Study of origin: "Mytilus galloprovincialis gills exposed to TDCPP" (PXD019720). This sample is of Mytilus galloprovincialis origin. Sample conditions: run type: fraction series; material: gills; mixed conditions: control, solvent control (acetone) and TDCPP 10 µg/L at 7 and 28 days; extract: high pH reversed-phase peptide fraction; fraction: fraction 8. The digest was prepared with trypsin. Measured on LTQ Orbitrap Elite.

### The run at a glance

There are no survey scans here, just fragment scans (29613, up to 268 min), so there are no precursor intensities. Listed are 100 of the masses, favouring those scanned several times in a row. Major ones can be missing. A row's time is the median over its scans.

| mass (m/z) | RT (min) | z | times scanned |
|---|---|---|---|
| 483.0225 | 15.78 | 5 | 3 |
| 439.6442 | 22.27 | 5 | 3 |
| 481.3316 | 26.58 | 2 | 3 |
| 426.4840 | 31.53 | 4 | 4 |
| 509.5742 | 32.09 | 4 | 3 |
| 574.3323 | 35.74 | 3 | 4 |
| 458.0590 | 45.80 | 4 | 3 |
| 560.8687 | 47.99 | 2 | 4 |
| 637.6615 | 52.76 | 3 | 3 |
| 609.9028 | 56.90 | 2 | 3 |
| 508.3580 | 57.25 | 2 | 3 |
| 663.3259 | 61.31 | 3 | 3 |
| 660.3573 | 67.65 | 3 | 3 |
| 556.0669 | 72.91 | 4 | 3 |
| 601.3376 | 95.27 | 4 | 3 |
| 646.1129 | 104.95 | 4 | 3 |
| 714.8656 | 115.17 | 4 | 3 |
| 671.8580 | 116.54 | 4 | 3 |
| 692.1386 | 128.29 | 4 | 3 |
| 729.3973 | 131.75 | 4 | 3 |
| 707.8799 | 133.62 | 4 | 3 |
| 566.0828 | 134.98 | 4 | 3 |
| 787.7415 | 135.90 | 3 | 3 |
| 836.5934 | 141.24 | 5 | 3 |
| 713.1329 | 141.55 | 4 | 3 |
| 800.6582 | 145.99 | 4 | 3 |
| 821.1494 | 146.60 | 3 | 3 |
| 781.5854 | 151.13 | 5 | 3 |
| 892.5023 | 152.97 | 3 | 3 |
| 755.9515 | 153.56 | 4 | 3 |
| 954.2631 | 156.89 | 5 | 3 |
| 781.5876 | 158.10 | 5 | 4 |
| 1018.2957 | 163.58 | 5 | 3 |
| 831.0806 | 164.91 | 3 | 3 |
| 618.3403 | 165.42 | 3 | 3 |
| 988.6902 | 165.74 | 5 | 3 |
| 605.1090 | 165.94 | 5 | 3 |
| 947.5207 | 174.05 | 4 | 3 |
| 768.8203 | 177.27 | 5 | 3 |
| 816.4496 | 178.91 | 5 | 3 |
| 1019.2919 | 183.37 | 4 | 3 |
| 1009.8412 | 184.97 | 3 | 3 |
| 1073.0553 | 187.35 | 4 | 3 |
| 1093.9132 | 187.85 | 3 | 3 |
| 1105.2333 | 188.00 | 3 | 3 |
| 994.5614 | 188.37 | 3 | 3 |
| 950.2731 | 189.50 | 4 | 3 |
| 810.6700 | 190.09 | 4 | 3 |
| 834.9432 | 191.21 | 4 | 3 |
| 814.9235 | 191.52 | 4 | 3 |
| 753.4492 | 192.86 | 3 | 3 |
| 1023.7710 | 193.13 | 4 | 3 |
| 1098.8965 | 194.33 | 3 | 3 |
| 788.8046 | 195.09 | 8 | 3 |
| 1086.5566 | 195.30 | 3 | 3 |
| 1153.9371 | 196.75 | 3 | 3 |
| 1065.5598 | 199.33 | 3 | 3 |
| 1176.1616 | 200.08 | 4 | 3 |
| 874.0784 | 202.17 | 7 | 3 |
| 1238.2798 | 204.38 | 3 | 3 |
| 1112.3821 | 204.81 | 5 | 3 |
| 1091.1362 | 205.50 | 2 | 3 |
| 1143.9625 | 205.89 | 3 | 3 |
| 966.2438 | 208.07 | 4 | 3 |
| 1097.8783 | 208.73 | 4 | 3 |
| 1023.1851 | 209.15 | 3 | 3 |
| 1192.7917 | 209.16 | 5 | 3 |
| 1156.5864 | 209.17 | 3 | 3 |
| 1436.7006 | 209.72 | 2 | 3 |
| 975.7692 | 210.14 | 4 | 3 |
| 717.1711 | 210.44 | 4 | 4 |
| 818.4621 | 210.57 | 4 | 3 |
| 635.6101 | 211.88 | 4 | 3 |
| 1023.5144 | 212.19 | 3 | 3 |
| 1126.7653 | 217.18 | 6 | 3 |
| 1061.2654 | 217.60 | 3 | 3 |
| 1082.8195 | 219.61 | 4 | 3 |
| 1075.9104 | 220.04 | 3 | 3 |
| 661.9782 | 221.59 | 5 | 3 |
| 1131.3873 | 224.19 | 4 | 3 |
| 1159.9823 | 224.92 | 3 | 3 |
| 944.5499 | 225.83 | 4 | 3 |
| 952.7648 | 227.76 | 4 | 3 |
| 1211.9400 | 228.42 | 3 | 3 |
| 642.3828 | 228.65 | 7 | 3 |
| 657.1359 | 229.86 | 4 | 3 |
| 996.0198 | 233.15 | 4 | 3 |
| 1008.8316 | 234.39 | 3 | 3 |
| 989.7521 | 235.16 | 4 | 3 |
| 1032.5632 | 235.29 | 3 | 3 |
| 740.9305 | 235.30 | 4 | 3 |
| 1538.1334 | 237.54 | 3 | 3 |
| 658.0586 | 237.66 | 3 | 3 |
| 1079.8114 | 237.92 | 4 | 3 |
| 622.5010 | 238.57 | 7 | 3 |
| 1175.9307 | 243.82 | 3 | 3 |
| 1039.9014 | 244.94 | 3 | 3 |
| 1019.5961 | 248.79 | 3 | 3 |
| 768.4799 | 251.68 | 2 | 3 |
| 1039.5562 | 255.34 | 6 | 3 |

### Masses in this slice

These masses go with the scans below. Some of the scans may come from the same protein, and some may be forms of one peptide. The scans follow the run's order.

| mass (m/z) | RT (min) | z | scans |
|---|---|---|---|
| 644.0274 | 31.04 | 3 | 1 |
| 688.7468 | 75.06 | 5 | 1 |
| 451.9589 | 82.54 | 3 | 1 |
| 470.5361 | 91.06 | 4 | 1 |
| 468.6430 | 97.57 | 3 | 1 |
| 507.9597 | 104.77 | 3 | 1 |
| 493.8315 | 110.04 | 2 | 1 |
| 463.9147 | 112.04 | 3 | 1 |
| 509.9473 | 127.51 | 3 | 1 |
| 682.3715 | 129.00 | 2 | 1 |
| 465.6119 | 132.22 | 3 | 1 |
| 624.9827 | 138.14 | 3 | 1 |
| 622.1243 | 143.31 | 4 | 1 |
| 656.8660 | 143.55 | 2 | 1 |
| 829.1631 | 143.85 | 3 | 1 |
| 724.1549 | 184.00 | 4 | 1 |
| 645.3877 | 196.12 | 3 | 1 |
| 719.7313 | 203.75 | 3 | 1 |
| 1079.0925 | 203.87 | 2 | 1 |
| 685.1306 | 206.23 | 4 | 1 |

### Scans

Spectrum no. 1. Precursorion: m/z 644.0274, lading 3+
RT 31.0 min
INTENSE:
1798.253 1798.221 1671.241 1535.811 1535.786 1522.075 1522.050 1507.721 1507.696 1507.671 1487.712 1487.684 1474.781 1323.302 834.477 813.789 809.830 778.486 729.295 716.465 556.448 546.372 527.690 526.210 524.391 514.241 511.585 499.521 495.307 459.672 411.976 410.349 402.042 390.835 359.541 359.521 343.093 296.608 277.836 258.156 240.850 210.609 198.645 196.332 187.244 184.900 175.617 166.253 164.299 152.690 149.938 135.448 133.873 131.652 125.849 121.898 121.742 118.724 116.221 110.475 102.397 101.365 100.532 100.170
Leading candidate: not identified

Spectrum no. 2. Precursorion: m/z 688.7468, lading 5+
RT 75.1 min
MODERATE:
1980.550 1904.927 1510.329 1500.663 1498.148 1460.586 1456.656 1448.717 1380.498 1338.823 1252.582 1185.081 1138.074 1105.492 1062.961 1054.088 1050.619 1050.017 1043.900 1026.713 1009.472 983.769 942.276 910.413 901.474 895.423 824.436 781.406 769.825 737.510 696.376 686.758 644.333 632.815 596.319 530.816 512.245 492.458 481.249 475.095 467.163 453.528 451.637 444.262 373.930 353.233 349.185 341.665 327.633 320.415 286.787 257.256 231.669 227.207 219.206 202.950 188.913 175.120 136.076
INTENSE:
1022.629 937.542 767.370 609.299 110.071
Leading candidate: (tmt)-VRPNPGSIHNYDPVRDQQQNQGTPYSSR
Posterior probability: 90%
From: Nebulin (MGAL_10B004626, A0A8B6GWS1)
Identified fragments: 110.07 is immonium H, 136.08 is immonium Y, 175.12 is y1, 349.19 is y3, 512.25 is y4, 596.32 is internal-PVRDQ, 609.30 is y5, 767.37 is y7, 781.41 is b12-H2O^2, 895.42 is y8, 937.54 is b7, 1009.47 is y9, 1022.63 is a8, 1050.62 is b8

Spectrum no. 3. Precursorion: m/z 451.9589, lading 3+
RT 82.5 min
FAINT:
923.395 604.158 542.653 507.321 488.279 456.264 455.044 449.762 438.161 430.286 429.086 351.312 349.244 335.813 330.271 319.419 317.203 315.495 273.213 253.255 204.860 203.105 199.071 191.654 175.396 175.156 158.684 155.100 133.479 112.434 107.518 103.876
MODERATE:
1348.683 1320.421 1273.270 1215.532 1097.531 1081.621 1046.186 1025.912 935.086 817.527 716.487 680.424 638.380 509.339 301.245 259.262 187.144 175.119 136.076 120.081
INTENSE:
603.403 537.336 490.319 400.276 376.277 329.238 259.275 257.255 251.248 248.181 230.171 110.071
Leading candidate: (tmt)-VAHTLLNK(tmt)
Posterior probability: 99%
From: Synaptobrevin homolog YKT6 (MGAL_10B088148, A0A8B6HCS6)
Identified fragments: 110.07 is immonium H, 230.17 is intact tag, 301.25 is a1, 329.24 is b1, 376.28 is y1, 400.28 is b2, 490.32 is y2, 509.34 is a3, 537.34 is b3, 603.40 is y3, 638.38 is b4, 716.49 is y4, 817.53 is y5

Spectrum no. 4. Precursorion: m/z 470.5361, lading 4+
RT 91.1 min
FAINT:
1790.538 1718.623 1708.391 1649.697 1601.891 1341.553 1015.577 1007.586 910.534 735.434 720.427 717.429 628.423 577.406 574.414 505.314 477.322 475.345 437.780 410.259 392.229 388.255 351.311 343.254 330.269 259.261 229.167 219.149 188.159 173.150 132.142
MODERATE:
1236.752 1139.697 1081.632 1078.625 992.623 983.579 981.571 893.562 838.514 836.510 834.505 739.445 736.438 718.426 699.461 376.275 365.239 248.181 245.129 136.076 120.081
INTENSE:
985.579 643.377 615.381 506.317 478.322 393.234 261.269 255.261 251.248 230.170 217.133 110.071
Leading candidate: (tmt)-YLHPFVC(cam)K(tmt)K(tmt)
Posterior probability: 99%
From: C-type lectin domain-containing protein (MGAL_10B070121, A0A8B6HL76)
Identified fragments: 110.07 is immonium H, 120.08 is immonium F, 136.08 is immonium Y, 217.13 is internal-PF-CO, 230.17 is intact tag, 245.13 is internal-PF, 365.24 is a1, 376.28 is y1, 393.23 is b1, 478.32 is a2, 506.32 is b2, 615.38 is a3, 643.38 is b3, 735.43 is y8-NH3^2, 893.56 is y3, 992.62 is y4, 1139.70 is y5, 1236.75 is y6

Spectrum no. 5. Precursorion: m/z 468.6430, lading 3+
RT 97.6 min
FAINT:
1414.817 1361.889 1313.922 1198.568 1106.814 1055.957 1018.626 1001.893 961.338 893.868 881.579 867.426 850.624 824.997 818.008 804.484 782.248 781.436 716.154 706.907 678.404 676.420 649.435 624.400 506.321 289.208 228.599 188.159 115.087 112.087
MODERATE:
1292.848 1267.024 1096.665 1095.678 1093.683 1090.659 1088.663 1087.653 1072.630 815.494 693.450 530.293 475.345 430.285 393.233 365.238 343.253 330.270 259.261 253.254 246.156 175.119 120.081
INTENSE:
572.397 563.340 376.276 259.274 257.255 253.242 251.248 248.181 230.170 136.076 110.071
Leading candidate: (tmt)-YLGLRPVK(tmt)
Posterior probability: 95%
From: Splicing factor 3B subunit 3 (MGAL_10B030098, A0A8B6HHU2)
Identified fragments: 112.09 is immonium R-NH3, 136.08 is immonium Y, 230.17 is intact tag, 365.24 is a1, 376.28 is y1, 393.23 is b1, 475.35 is y2, 506.32 is b2, 563.34 is b3, 572.40 is y3, 676.42 is b4, 815.49 is b5-NH3, 881.58 is y6-NH3

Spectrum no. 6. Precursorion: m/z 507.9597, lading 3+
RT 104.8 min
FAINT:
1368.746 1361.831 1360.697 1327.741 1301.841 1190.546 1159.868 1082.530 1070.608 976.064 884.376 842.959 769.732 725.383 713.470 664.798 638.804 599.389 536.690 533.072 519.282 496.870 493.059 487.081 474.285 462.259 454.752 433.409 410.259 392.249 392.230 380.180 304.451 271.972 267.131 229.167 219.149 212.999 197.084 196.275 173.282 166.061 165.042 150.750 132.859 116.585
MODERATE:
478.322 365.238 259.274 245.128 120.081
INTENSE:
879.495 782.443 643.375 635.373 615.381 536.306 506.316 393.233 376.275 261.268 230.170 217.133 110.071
Relative to scan 4, the neutral mass is about 357.26 Da lighter. Shared peaks include scan 4's b1, b2, b3 and y1. Shifted by that mass: that scan's y3 to 536.31 (y2 here), y4 to 635.37 (y3 here), y5 to 782.44 (y4 here), y6 to 879.50 (y5 here).
Leading candidate: (tmt)-YLHPFVC(cam)K(tmt)
Posterior probability: 99%
From: C-type lectin domain-containing protein (MGAL_10B070121, A0A8B6HL76)
Identified fragments: 110.07 is immonium H, 120.08 is immonium F, 217.13 is internal-PF-CO, 230.17 is intact tag, 245.13 is internal-PF, 365.24 is a1, 376.28 is y1, 393.23 is b1, 478.32 is a2, 506.32 is b2, 519.28 is y2-NH3, 536.31 is y2, 615.38 is a3, 635.37 is y3, 643.38 is b3, 782.44 is y4, 879.50 is y5

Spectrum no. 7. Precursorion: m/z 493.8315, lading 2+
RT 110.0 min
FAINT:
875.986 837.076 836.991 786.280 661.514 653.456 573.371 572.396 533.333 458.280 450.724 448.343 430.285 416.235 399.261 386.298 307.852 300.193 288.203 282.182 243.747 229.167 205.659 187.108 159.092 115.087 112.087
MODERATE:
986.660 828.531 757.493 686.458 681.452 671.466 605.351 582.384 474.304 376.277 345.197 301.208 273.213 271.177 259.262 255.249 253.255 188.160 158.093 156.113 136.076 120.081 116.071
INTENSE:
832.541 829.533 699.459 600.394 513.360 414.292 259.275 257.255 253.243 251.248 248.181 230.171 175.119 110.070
Leading candidate: (tmt)-ALVSVLR
Posterior probability: 99%
From: Dynein heavy chain, axonemal (MGAL_10B088269, A0A8B6G7V9)
Identified fragments: 112.09 is immonium R-NH3, 158.09 is y1-NH3, 175.12 is y1, 230.17 is intact tag, 271.18 is y2-NH3, 273.21 is a1, 282.18 is internal-LVS-H2O, 288.20 is y2, 300.19 is internal-LVS, 301.21 is b1, 386.30 is a2, 399.26 is internal-LVSV, 414.29 is b2, 474.30 is y4, 513.36 is b3, 572.40 is a4, 573.37 is y5, 582.38 is b4-H2O, 600.39 is b4, 671.47 is a5, 681.45 is b5-H2O, 686.46 is y6, 699.46 is b5, 986.66 is precursor

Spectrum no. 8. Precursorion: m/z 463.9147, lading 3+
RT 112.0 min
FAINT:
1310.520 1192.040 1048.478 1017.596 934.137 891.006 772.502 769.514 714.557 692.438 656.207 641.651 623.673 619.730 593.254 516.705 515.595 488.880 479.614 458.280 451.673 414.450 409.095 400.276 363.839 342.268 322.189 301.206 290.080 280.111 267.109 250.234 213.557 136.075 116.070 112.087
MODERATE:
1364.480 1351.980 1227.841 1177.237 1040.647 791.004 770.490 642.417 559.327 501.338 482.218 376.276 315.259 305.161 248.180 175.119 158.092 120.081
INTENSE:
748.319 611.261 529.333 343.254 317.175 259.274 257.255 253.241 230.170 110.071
Leading candidate: (tmt)-LWIHEC(cam)FR
Posterior probability: 99%
From: Dynein heavy chain, axonemal (MGAL_10B088269, A0A8B6G7V9)
Identified fragments: 110.07 is immonium H, 112.09 is immonium R-NH3, 120.08 is immonium F, 158.09 is y1-NH3, 175.12 is y1, 230.17 is intact tag, 267.11 is internal-HE, 290.08 is internal-EC(cam), 305.16 is y2-NH3, 315.26 is a1, 322.19 is y2, 343.25 is b1, 482.22 is y3, 501.34 is a2, 529.33 is b2, 593.25 is y4-H2O, 611.26 is y4, 642.42 is b3, 748.32 is y5

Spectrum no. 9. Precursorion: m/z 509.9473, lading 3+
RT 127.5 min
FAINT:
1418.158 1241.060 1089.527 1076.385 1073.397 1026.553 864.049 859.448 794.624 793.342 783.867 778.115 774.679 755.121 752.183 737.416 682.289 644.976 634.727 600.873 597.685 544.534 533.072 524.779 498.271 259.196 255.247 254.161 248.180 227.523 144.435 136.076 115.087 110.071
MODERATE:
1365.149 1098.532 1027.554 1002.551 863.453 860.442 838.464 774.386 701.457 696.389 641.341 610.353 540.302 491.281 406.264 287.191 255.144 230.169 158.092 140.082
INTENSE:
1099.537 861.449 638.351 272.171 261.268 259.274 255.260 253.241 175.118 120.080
Leading candidate: (tmt)-GFGFVTFRDPR
Posterior probability: 98%
From: RNA-binding protein Musashi (MGAL_10B071074, A0A8B6E2E1)
Identified fragments: 120.08 is immonium F, 158.09 is y1-NH3, 175.12 is y1, 230.17 is intact tag, 254.16 is y2-H2O, 255.14 is y2-NH3, 259.20 is a1, 272.17 is y2, 287.19 is b1, 406.26 is a2, 491.28 is b3, 610.35 is a4, 638.35 is b4, 737.42 is b5, 774.39 is y6-NH3, 838.46 is b6

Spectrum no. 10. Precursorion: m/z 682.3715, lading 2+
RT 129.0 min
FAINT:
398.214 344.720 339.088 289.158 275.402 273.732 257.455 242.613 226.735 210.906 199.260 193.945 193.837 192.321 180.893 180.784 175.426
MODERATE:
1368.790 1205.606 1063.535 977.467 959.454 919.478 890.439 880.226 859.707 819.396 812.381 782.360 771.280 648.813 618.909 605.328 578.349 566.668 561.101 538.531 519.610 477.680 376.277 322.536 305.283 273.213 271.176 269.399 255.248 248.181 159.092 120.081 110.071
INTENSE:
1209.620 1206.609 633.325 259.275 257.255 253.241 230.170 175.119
Leading candidate: (tmt)-AGSGMWASVIR
Posterior probability: 99%
From: Splicing factor 3B subunit 3 (MGAL_10B030098, A0A8B6HHU2)
Identified fragments: 159.09 is immonium W, 175.12 is y1, 230.17 is intact tag, 271.18 is y2-NH3, 273.21 is a1, 605.33 is a5, 633.33 is b5, 819.40 is b6, 890.44 is b7, 919.48 is y8, 959.45 is b8-H2O, 977.47 is b8, 1063.54 is y10

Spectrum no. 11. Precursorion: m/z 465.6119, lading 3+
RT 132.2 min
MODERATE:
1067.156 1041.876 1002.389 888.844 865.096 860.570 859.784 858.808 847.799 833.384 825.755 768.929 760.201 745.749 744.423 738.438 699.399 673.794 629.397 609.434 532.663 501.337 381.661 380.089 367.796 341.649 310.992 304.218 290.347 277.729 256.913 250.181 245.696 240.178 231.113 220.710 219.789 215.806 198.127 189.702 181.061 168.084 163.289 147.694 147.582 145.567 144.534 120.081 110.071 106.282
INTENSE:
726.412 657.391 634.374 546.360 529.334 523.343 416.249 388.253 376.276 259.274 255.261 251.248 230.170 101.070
Leading candidate: (tmt)-WLQSQFK(tmt)
Posterior probability: 99%
From: C-type lectin domain-containing protein (MGAL_10B070121, A0A8B6HL76)
Identified fragments: 101.07 is immonium Q, 120.08 is immonium F, 230.17 is intact tag, 376.28 is y1, 388.25 is a1, 416.25 is b1, 501.34 is a2, 523.34 is y2, 529.33 is b2, 629.40 is a3, 634.37 is y3-NH3, 657.39 is b3, 726.41 is b4-H2O, 738.44 is y4, 744.42 is b4

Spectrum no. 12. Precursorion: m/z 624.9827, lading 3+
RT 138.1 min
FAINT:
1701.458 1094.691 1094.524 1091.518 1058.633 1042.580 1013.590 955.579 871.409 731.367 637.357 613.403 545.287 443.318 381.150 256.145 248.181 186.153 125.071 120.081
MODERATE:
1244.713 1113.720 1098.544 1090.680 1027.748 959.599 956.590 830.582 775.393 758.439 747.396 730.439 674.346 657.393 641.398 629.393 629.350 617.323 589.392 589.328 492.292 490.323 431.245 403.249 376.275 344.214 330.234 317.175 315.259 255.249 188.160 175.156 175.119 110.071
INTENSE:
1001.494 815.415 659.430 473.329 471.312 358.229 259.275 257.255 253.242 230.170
Leading candidate: (tmt)-NSWGTPWGEHGFLR
Posterior probability: 99%
From: cathepsin X (MGAL_10B003539, A0A8B6BG46)
Identified fragments: 110.07 is immonium H, 120.08 is immonium F, 175.12 is y1, 230.17 is intact tag, 344.21 is b1, 403.25 is a2, 431.25 is b2, 492.29 is y4, 589.33 is a3, 617.32 is b3, 629.35 is y5, 674.35 is b4, 747.40 is a5, 775.39 is b5, 815.42 is y7, 1001.49 is y8, 1098.54 is y9

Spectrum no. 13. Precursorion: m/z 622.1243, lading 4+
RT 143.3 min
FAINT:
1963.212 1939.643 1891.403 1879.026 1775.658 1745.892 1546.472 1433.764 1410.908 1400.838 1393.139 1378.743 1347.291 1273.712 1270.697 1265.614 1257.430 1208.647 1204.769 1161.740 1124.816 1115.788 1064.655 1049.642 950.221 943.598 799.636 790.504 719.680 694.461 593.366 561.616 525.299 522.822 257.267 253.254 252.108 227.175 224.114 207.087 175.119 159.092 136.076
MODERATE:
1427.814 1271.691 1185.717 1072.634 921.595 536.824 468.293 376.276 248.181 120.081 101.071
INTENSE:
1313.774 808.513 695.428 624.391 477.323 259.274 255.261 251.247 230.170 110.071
Leading candidate: (tmt)-K(tmt)NIEELQNHILAFTK(tmt)
Posterior probability: 99%
From: C-type lectin domain-containing protein (MGAL_10B070121, A0A8B6HL76)
Identified fragments: 101.07 is immonium Q, 110.07 is immonium H, 120.08 is immonium F, 224.11 is internal-NH-CO, 227.18 is internal-IL, 230.17 is intact tag, 252.11 is internal-NH, 376.28 is y1, 477.32 is y2, 536.82 is b5^2, 593.37 is b6^2, 624.39 is y3, 695.43 is y4, 790.50 is y5-H2O, 808.51 is y5, 921.60 is y6, 943.60 is b4, 1072.63 is b5, 1185.72 is b6, 1313.77 is b7, 1427.81 is b8

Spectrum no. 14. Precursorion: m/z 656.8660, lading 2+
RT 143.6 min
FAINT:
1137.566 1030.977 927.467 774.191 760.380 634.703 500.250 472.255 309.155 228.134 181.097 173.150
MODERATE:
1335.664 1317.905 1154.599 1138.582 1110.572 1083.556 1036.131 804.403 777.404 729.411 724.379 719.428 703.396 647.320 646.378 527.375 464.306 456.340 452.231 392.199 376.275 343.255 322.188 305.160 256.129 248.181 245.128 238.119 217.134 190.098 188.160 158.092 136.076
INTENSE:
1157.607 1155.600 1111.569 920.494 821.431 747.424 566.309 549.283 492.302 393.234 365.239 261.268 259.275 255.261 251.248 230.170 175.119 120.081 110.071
Leading candidate: (tmt)-YVPGTPFFR
Posterior probability: 99%
From: Dynein heavy chain, axonemal (MGAL_10B088269, A0A8B6G7V9)
Identified fragments: 120.08 is immonium F, 136.08 is immonium Y, 158.09 is y1-NH3, 175.12 is y1, 230.17 is intact tag, 238.12 is internal-PGT-H2O, 256.13 is internal-PGT, 305.16 is y2-NH3, 322.19 is y2, 365.24 is a1, 392.20 is internal-PFF, 393.23 is b1, 452.23 is y3-NH3, 464.31 is a2, 492.30 is b2, 500.25 is internal-PGTPF, 549.28 is y4-NH3, 566.31 is y4, 646.38 is b4, 647.32 is internal-PGTPFF, 719.43 is a5, 724.38 is y6, 729.41 is b5-H2O, 747.42 is b5, 804.40 is y7-NH3, 821.43 is y7, 920.49 is y8

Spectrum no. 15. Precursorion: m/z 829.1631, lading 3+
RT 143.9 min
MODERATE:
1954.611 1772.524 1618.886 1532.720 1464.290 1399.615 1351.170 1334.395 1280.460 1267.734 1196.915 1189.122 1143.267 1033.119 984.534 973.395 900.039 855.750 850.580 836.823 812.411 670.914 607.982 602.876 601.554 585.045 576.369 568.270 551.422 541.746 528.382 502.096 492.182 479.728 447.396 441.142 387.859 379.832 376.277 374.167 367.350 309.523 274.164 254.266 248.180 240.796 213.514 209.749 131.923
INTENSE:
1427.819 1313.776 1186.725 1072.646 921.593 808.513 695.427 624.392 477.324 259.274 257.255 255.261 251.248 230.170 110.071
Same neutral mass as scan 13, at another charge. The peaks in common include scan 13's b7, b8, y1, y2, y3, y4, y5 and y6.
Leading candidate: (tmt)-K(tmt)NIEELQNHILAFTK(tmt)
Posterior probability: 99%
From: C-type lectin domain-containing protein (MGAL_10B070121, A0A8B6HL76)
Identified fragments: 110.07 is immonium H, 230.17 is intact tag, 376.28 is y1, 477.32 is y2, 624.39 is y3, 695.43 is y4, 808.51 is y5, 921.59 is y6, 1072.65 is b5, 1313.78 is b7, 1427.82 is b8

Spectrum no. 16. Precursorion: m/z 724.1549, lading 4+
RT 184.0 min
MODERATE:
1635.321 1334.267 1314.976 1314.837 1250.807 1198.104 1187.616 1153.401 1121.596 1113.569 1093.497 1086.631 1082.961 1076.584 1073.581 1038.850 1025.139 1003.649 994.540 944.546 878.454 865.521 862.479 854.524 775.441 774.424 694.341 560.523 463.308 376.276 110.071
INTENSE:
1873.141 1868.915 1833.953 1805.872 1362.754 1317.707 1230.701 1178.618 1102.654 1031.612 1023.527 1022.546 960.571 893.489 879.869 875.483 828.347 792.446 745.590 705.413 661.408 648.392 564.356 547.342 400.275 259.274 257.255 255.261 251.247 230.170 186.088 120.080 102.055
Leading candidate: (tmt)-VAFTGSTEVGQIIMQAAGASNVK(tmt)R
Posterior probability: 99%
From: aldehyde dehydrogenase (NAD(+)) (MGAL_10B092380B, A0A8B6DV58)
Identified fragments: 102.06 is immonium E, 120.08 is immonium F, 230.17 is intact tag, 400.28 is b2, 547.34 is b3, 648.39 is b4, 705.41 is b5, 774.42 is b6-H2O, 792.45 is b6, 875.48 is b7-H2O, 893.49 is b7, 960.57 is y7, 994.54 is a8, 1022.55 is b8, 1031.61 is y8, 1102.65 is y9, 1121.60 is b9, 1178.62 is b10, 1230.70 is y10

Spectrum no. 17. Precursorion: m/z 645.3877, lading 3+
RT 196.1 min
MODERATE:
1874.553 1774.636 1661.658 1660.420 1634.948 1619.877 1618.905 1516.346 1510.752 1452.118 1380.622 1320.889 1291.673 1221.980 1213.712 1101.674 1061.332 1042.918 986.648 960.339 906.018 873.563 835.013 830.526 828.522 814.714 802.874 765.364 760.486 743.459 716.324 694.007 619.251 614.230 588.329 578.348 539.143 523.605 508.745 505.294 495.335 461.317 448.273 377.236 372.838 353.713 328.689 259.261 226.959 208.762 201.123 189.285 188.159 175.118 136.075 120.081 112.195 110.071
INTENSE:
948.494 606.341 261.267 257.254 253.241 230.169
Leading candidate: (tmt)-FAGTVQDLLDK(tmt)LR
Posterior probability: 99%
From: Beta-galactosidase (MGAL_10B036137, A0A8B6H449)
Identified fragments: 120.08 is immonium F, 175.12 is y1, 230.17 is intact tag, 377.24 is b1, 448.27 is b2, 505.29 is b3, 578.35 is a4, 588.33 is b4-H2O, 606.34 is b4, 743.46 is y4-NH3, 760.49 is y4, 873.56 is y5, 948.49 is b7, 986.65 is y6, 1101.67 is y7

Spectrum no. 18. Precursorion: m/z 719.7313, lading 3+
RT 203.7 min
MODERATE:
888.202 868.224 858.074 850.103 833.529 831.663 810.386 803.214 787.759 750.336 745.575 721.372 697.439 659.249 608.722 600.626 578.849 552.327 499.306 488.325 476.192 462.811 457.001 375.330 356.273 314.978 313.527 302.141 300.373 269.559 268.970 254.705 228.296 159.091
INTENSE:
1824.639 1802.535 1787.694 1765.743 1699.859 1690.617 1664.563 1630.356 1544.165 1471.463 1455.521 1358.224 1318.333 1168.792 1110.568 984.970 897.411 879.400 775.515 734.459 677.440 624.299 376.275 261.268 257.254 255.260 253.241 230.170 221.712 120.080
Leading candidate: (tmt)-SC(cam)FWSIVTNVGSTIK(tmt)
Posterior probability: 99%
From: Uncharacterized protein (MGAL_10B005571, A0A8B6DK78)
Identified fragments: 120.08 is immonium F, 159.09 is immonium W, 230.17 is intact tag, 376.28 is y1, 624.30 is b3, 677.44 is y4, 734.46 is y5, 810.39 is b4, 833.53 is y6, 879.40 is b5-H2O, 897.41 is b5

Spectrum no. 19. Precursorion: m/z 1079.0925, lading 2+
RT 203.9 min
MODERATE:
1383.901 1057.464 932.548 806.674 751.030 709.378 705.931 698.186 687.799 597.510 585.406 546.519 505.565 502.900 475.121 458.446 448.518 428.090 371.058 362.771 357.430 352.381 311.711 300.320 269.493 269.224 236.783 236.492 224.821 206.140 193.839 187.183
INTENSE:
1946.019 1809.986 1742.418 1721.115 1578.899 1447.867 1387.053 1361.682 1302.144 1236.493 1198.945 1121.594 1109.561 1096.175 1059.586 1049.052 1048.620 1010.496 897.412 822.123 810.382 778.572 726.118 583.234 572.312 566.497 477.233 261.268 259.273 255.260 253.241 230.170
Leading candidate: (tmt)-SC(cam)FWSIVTNVGSTIK(tmt)
Posterior probability: 90%
From: Uncharacterized protein (MGAL_10B005571, A0A8B6DK78)
Identified fragments: 230.17 is intact tag, 477.23 is b2, 810.38 is b4, 897.41 is b5, 1010.50 is b6, 1048.62 is y8, 1109.56 is b7

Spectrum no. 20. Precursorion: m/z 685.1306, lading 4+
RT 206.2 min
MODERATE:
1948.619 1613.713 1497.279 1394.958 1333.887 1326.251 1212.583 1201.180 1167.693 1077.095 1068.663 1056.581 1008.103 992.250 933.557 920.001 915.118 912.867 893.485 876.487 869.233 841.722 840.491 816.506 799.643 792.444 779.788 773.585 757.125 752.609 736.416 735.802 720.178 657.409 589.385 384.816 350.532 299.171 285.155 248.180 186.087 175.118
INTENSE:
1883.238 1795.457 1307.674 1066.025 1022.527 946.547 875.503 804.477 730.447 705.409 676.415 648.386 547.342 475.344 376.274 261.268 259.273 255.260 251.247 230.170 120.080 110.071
Compared with scan 16, this peptide measures about 156.10 Da lighter. The peaks in common include scan 16's b3, b4, b5, b6, b7 and b8. Moved by the same mass: that scan's y7 to 804.48 (y6 here), y8 to 875.50 (y7 here), y9 to 946.55 (y8 here).
Leading candidate: (tmt)-VAFTGSTEVGQIIMQAAGASNVK(tmt)
Posterior probability: 99%
From: aldehyde dehydrogenase (NAD(+)) (MGAL_10B092380B, A0A8B6DV58)
Identified fragments: 120.08 is immonium F, 230.17 is intact tag, 285.16 is internal-VGQ, 299.17 is internal-GQI, 376.27 is y1, 475.34 is y2, 547.34 is b3, 589.39 is y3, 648.39 is b4, 676.42 is y4, 705.41 is b5, 792.44 is b6, 804.48 is y6, 875.50 is y7, 893.49 is b7, 946.55 is y8, 1022.53 is b8, 1056.58 is y9-H2O

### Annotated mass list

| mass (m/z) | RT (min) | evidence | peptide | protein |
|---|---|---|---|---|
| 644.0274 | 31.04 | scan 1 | unknown | - |
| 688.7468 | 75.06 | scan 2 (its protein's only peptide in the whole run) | (tmt)-VRPNPGSIHNYDPVRDQQQNQGTPYSSR | Nebulin (A0A8B6GWS1) (rests on one peptide) |
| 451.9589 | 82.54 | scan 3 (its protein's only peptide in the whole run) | (tmt)-VAHTLLNK(tmt) | Synaptobrevin homolog YKT6 (A0A8B6HCS6) (rests on one peptide) |
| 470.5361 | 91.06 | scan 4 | (tmt)-YLHPFVC(cam)K(tmt)K(tmt) | C-type lectin domain-containing protein (A0A8B6HL76) |
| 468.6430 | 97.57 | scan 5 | (tmt)-YLGLRPVK(tmt) | Splicing factor 3B subunit 3 (A0A8B6HHU2) |
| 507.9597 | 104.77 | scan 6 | (tmt)-YLHPFVC(cam)K(tmt) | C-type lectin domain-containing protein (A0A8B6HL76) |
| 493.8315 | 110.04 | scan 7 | (tmt)-ALVSVLR | Dynein heavy chain, axonemal (A0A8B6G7V9) |
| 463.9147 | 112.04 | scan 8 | (tmt)-LWIHEC(cam)FR | Dynein heavy chain, axonemal (A0A8B6G7V9) |
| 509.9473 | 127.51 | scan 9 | (tmt)-GFGFVTFRDPR | RNA-binding protein Musashi (A0A8B6E2E1) |
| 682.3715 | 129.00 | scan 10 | (tmt)-AGSGMWASVIR | Splicing factor 3B subunit 3 (A0A8B6HHU2) |
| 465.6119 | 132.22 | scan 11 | (tmt)-WLQSQFK(tmt) | C-type lectin domain-containing protein (A0A8B6HL76) |
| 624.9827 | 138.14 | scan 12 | (tmt)-NSWGTPWGEHGFLR | cathepsin X (A0A8B6BG46) |
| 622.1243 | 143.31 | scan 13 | (tmt)-K(tmt)NIEELQNHILAFTK(tmt) | C-type lectin domain-containing protein (A0A8B6HL76) |
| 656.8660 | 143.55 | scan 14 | (tmt)-YVPGTPFFR | Dynein heavy chain, axonemal (A0A8B6G7V9) |
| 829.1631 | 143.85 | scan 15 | (tmt)-K(tmt)NIEELQNHILAFTK(tmt) | C-type lectin domain-containing protein (A0A8B6HL76) |
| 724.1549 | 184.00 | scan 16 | (tmt)-VAFTGSTEVGQIIMQAAGASNVK(tmt)R | aldehyde dehydrogenase (NAD(+)) (A0A8B6DV58) |
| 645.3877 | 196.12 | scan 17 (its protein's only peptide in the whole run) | (tmt)-FAGTVQDLLDK(tmt)LR | Beta-galactosidase (A0A8B6H449) (rests on one peptide) |
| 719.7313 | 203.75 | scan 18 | (tmt)-SC(cam)FWSIVTNVGSTIK(tmt) | Uncharacterized protein (A0A8B6DK78) |
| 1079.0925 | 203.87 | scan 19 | (tmt)-SC(cam)FWSIVTNVGSTIK(tmt) | Uncharacterized protein (A0A8B6DK78) |
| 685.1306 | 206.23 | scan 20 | (tmt)-VAFTGSTEVGQIIMQAAGASNVK(tmt) | aldehyde dehydrogenase (NAD(+)) (A0A8B6DV58) |

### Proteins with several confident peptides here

- Scans 4, 6, 11, 13 and 15: 4 peptides of C-type lectin domain-containing protein (MGAL_10B070121, A0A8B6HL76). These scans cover residues 16-30, 96-102 and 163-171 of its 265 residues.
- Scans 5 and 10: 2 peptides of Splicing factor 3B subunit 3 (MGAL_10B030098, A0A8B6HHU2). These scans cover residues 560-567 and 724-734 of its 1070 residues.
- Scans 7, 8 and 14: 3 peptides of Dynein heavy chain, axonemal (MGAL_10B088269, A0A8B6G7V9). These scans cover residues 654-660, 1055-1063 and 1319-1326 of its 1805 residues.
- Scans 16 and 20: 2 peptides of aldehyde dehydrogenase (NAD(+)) (MGAL_10B092380B, A0A8B6DV58). These scans cover residues 68-91 of its 338 residues.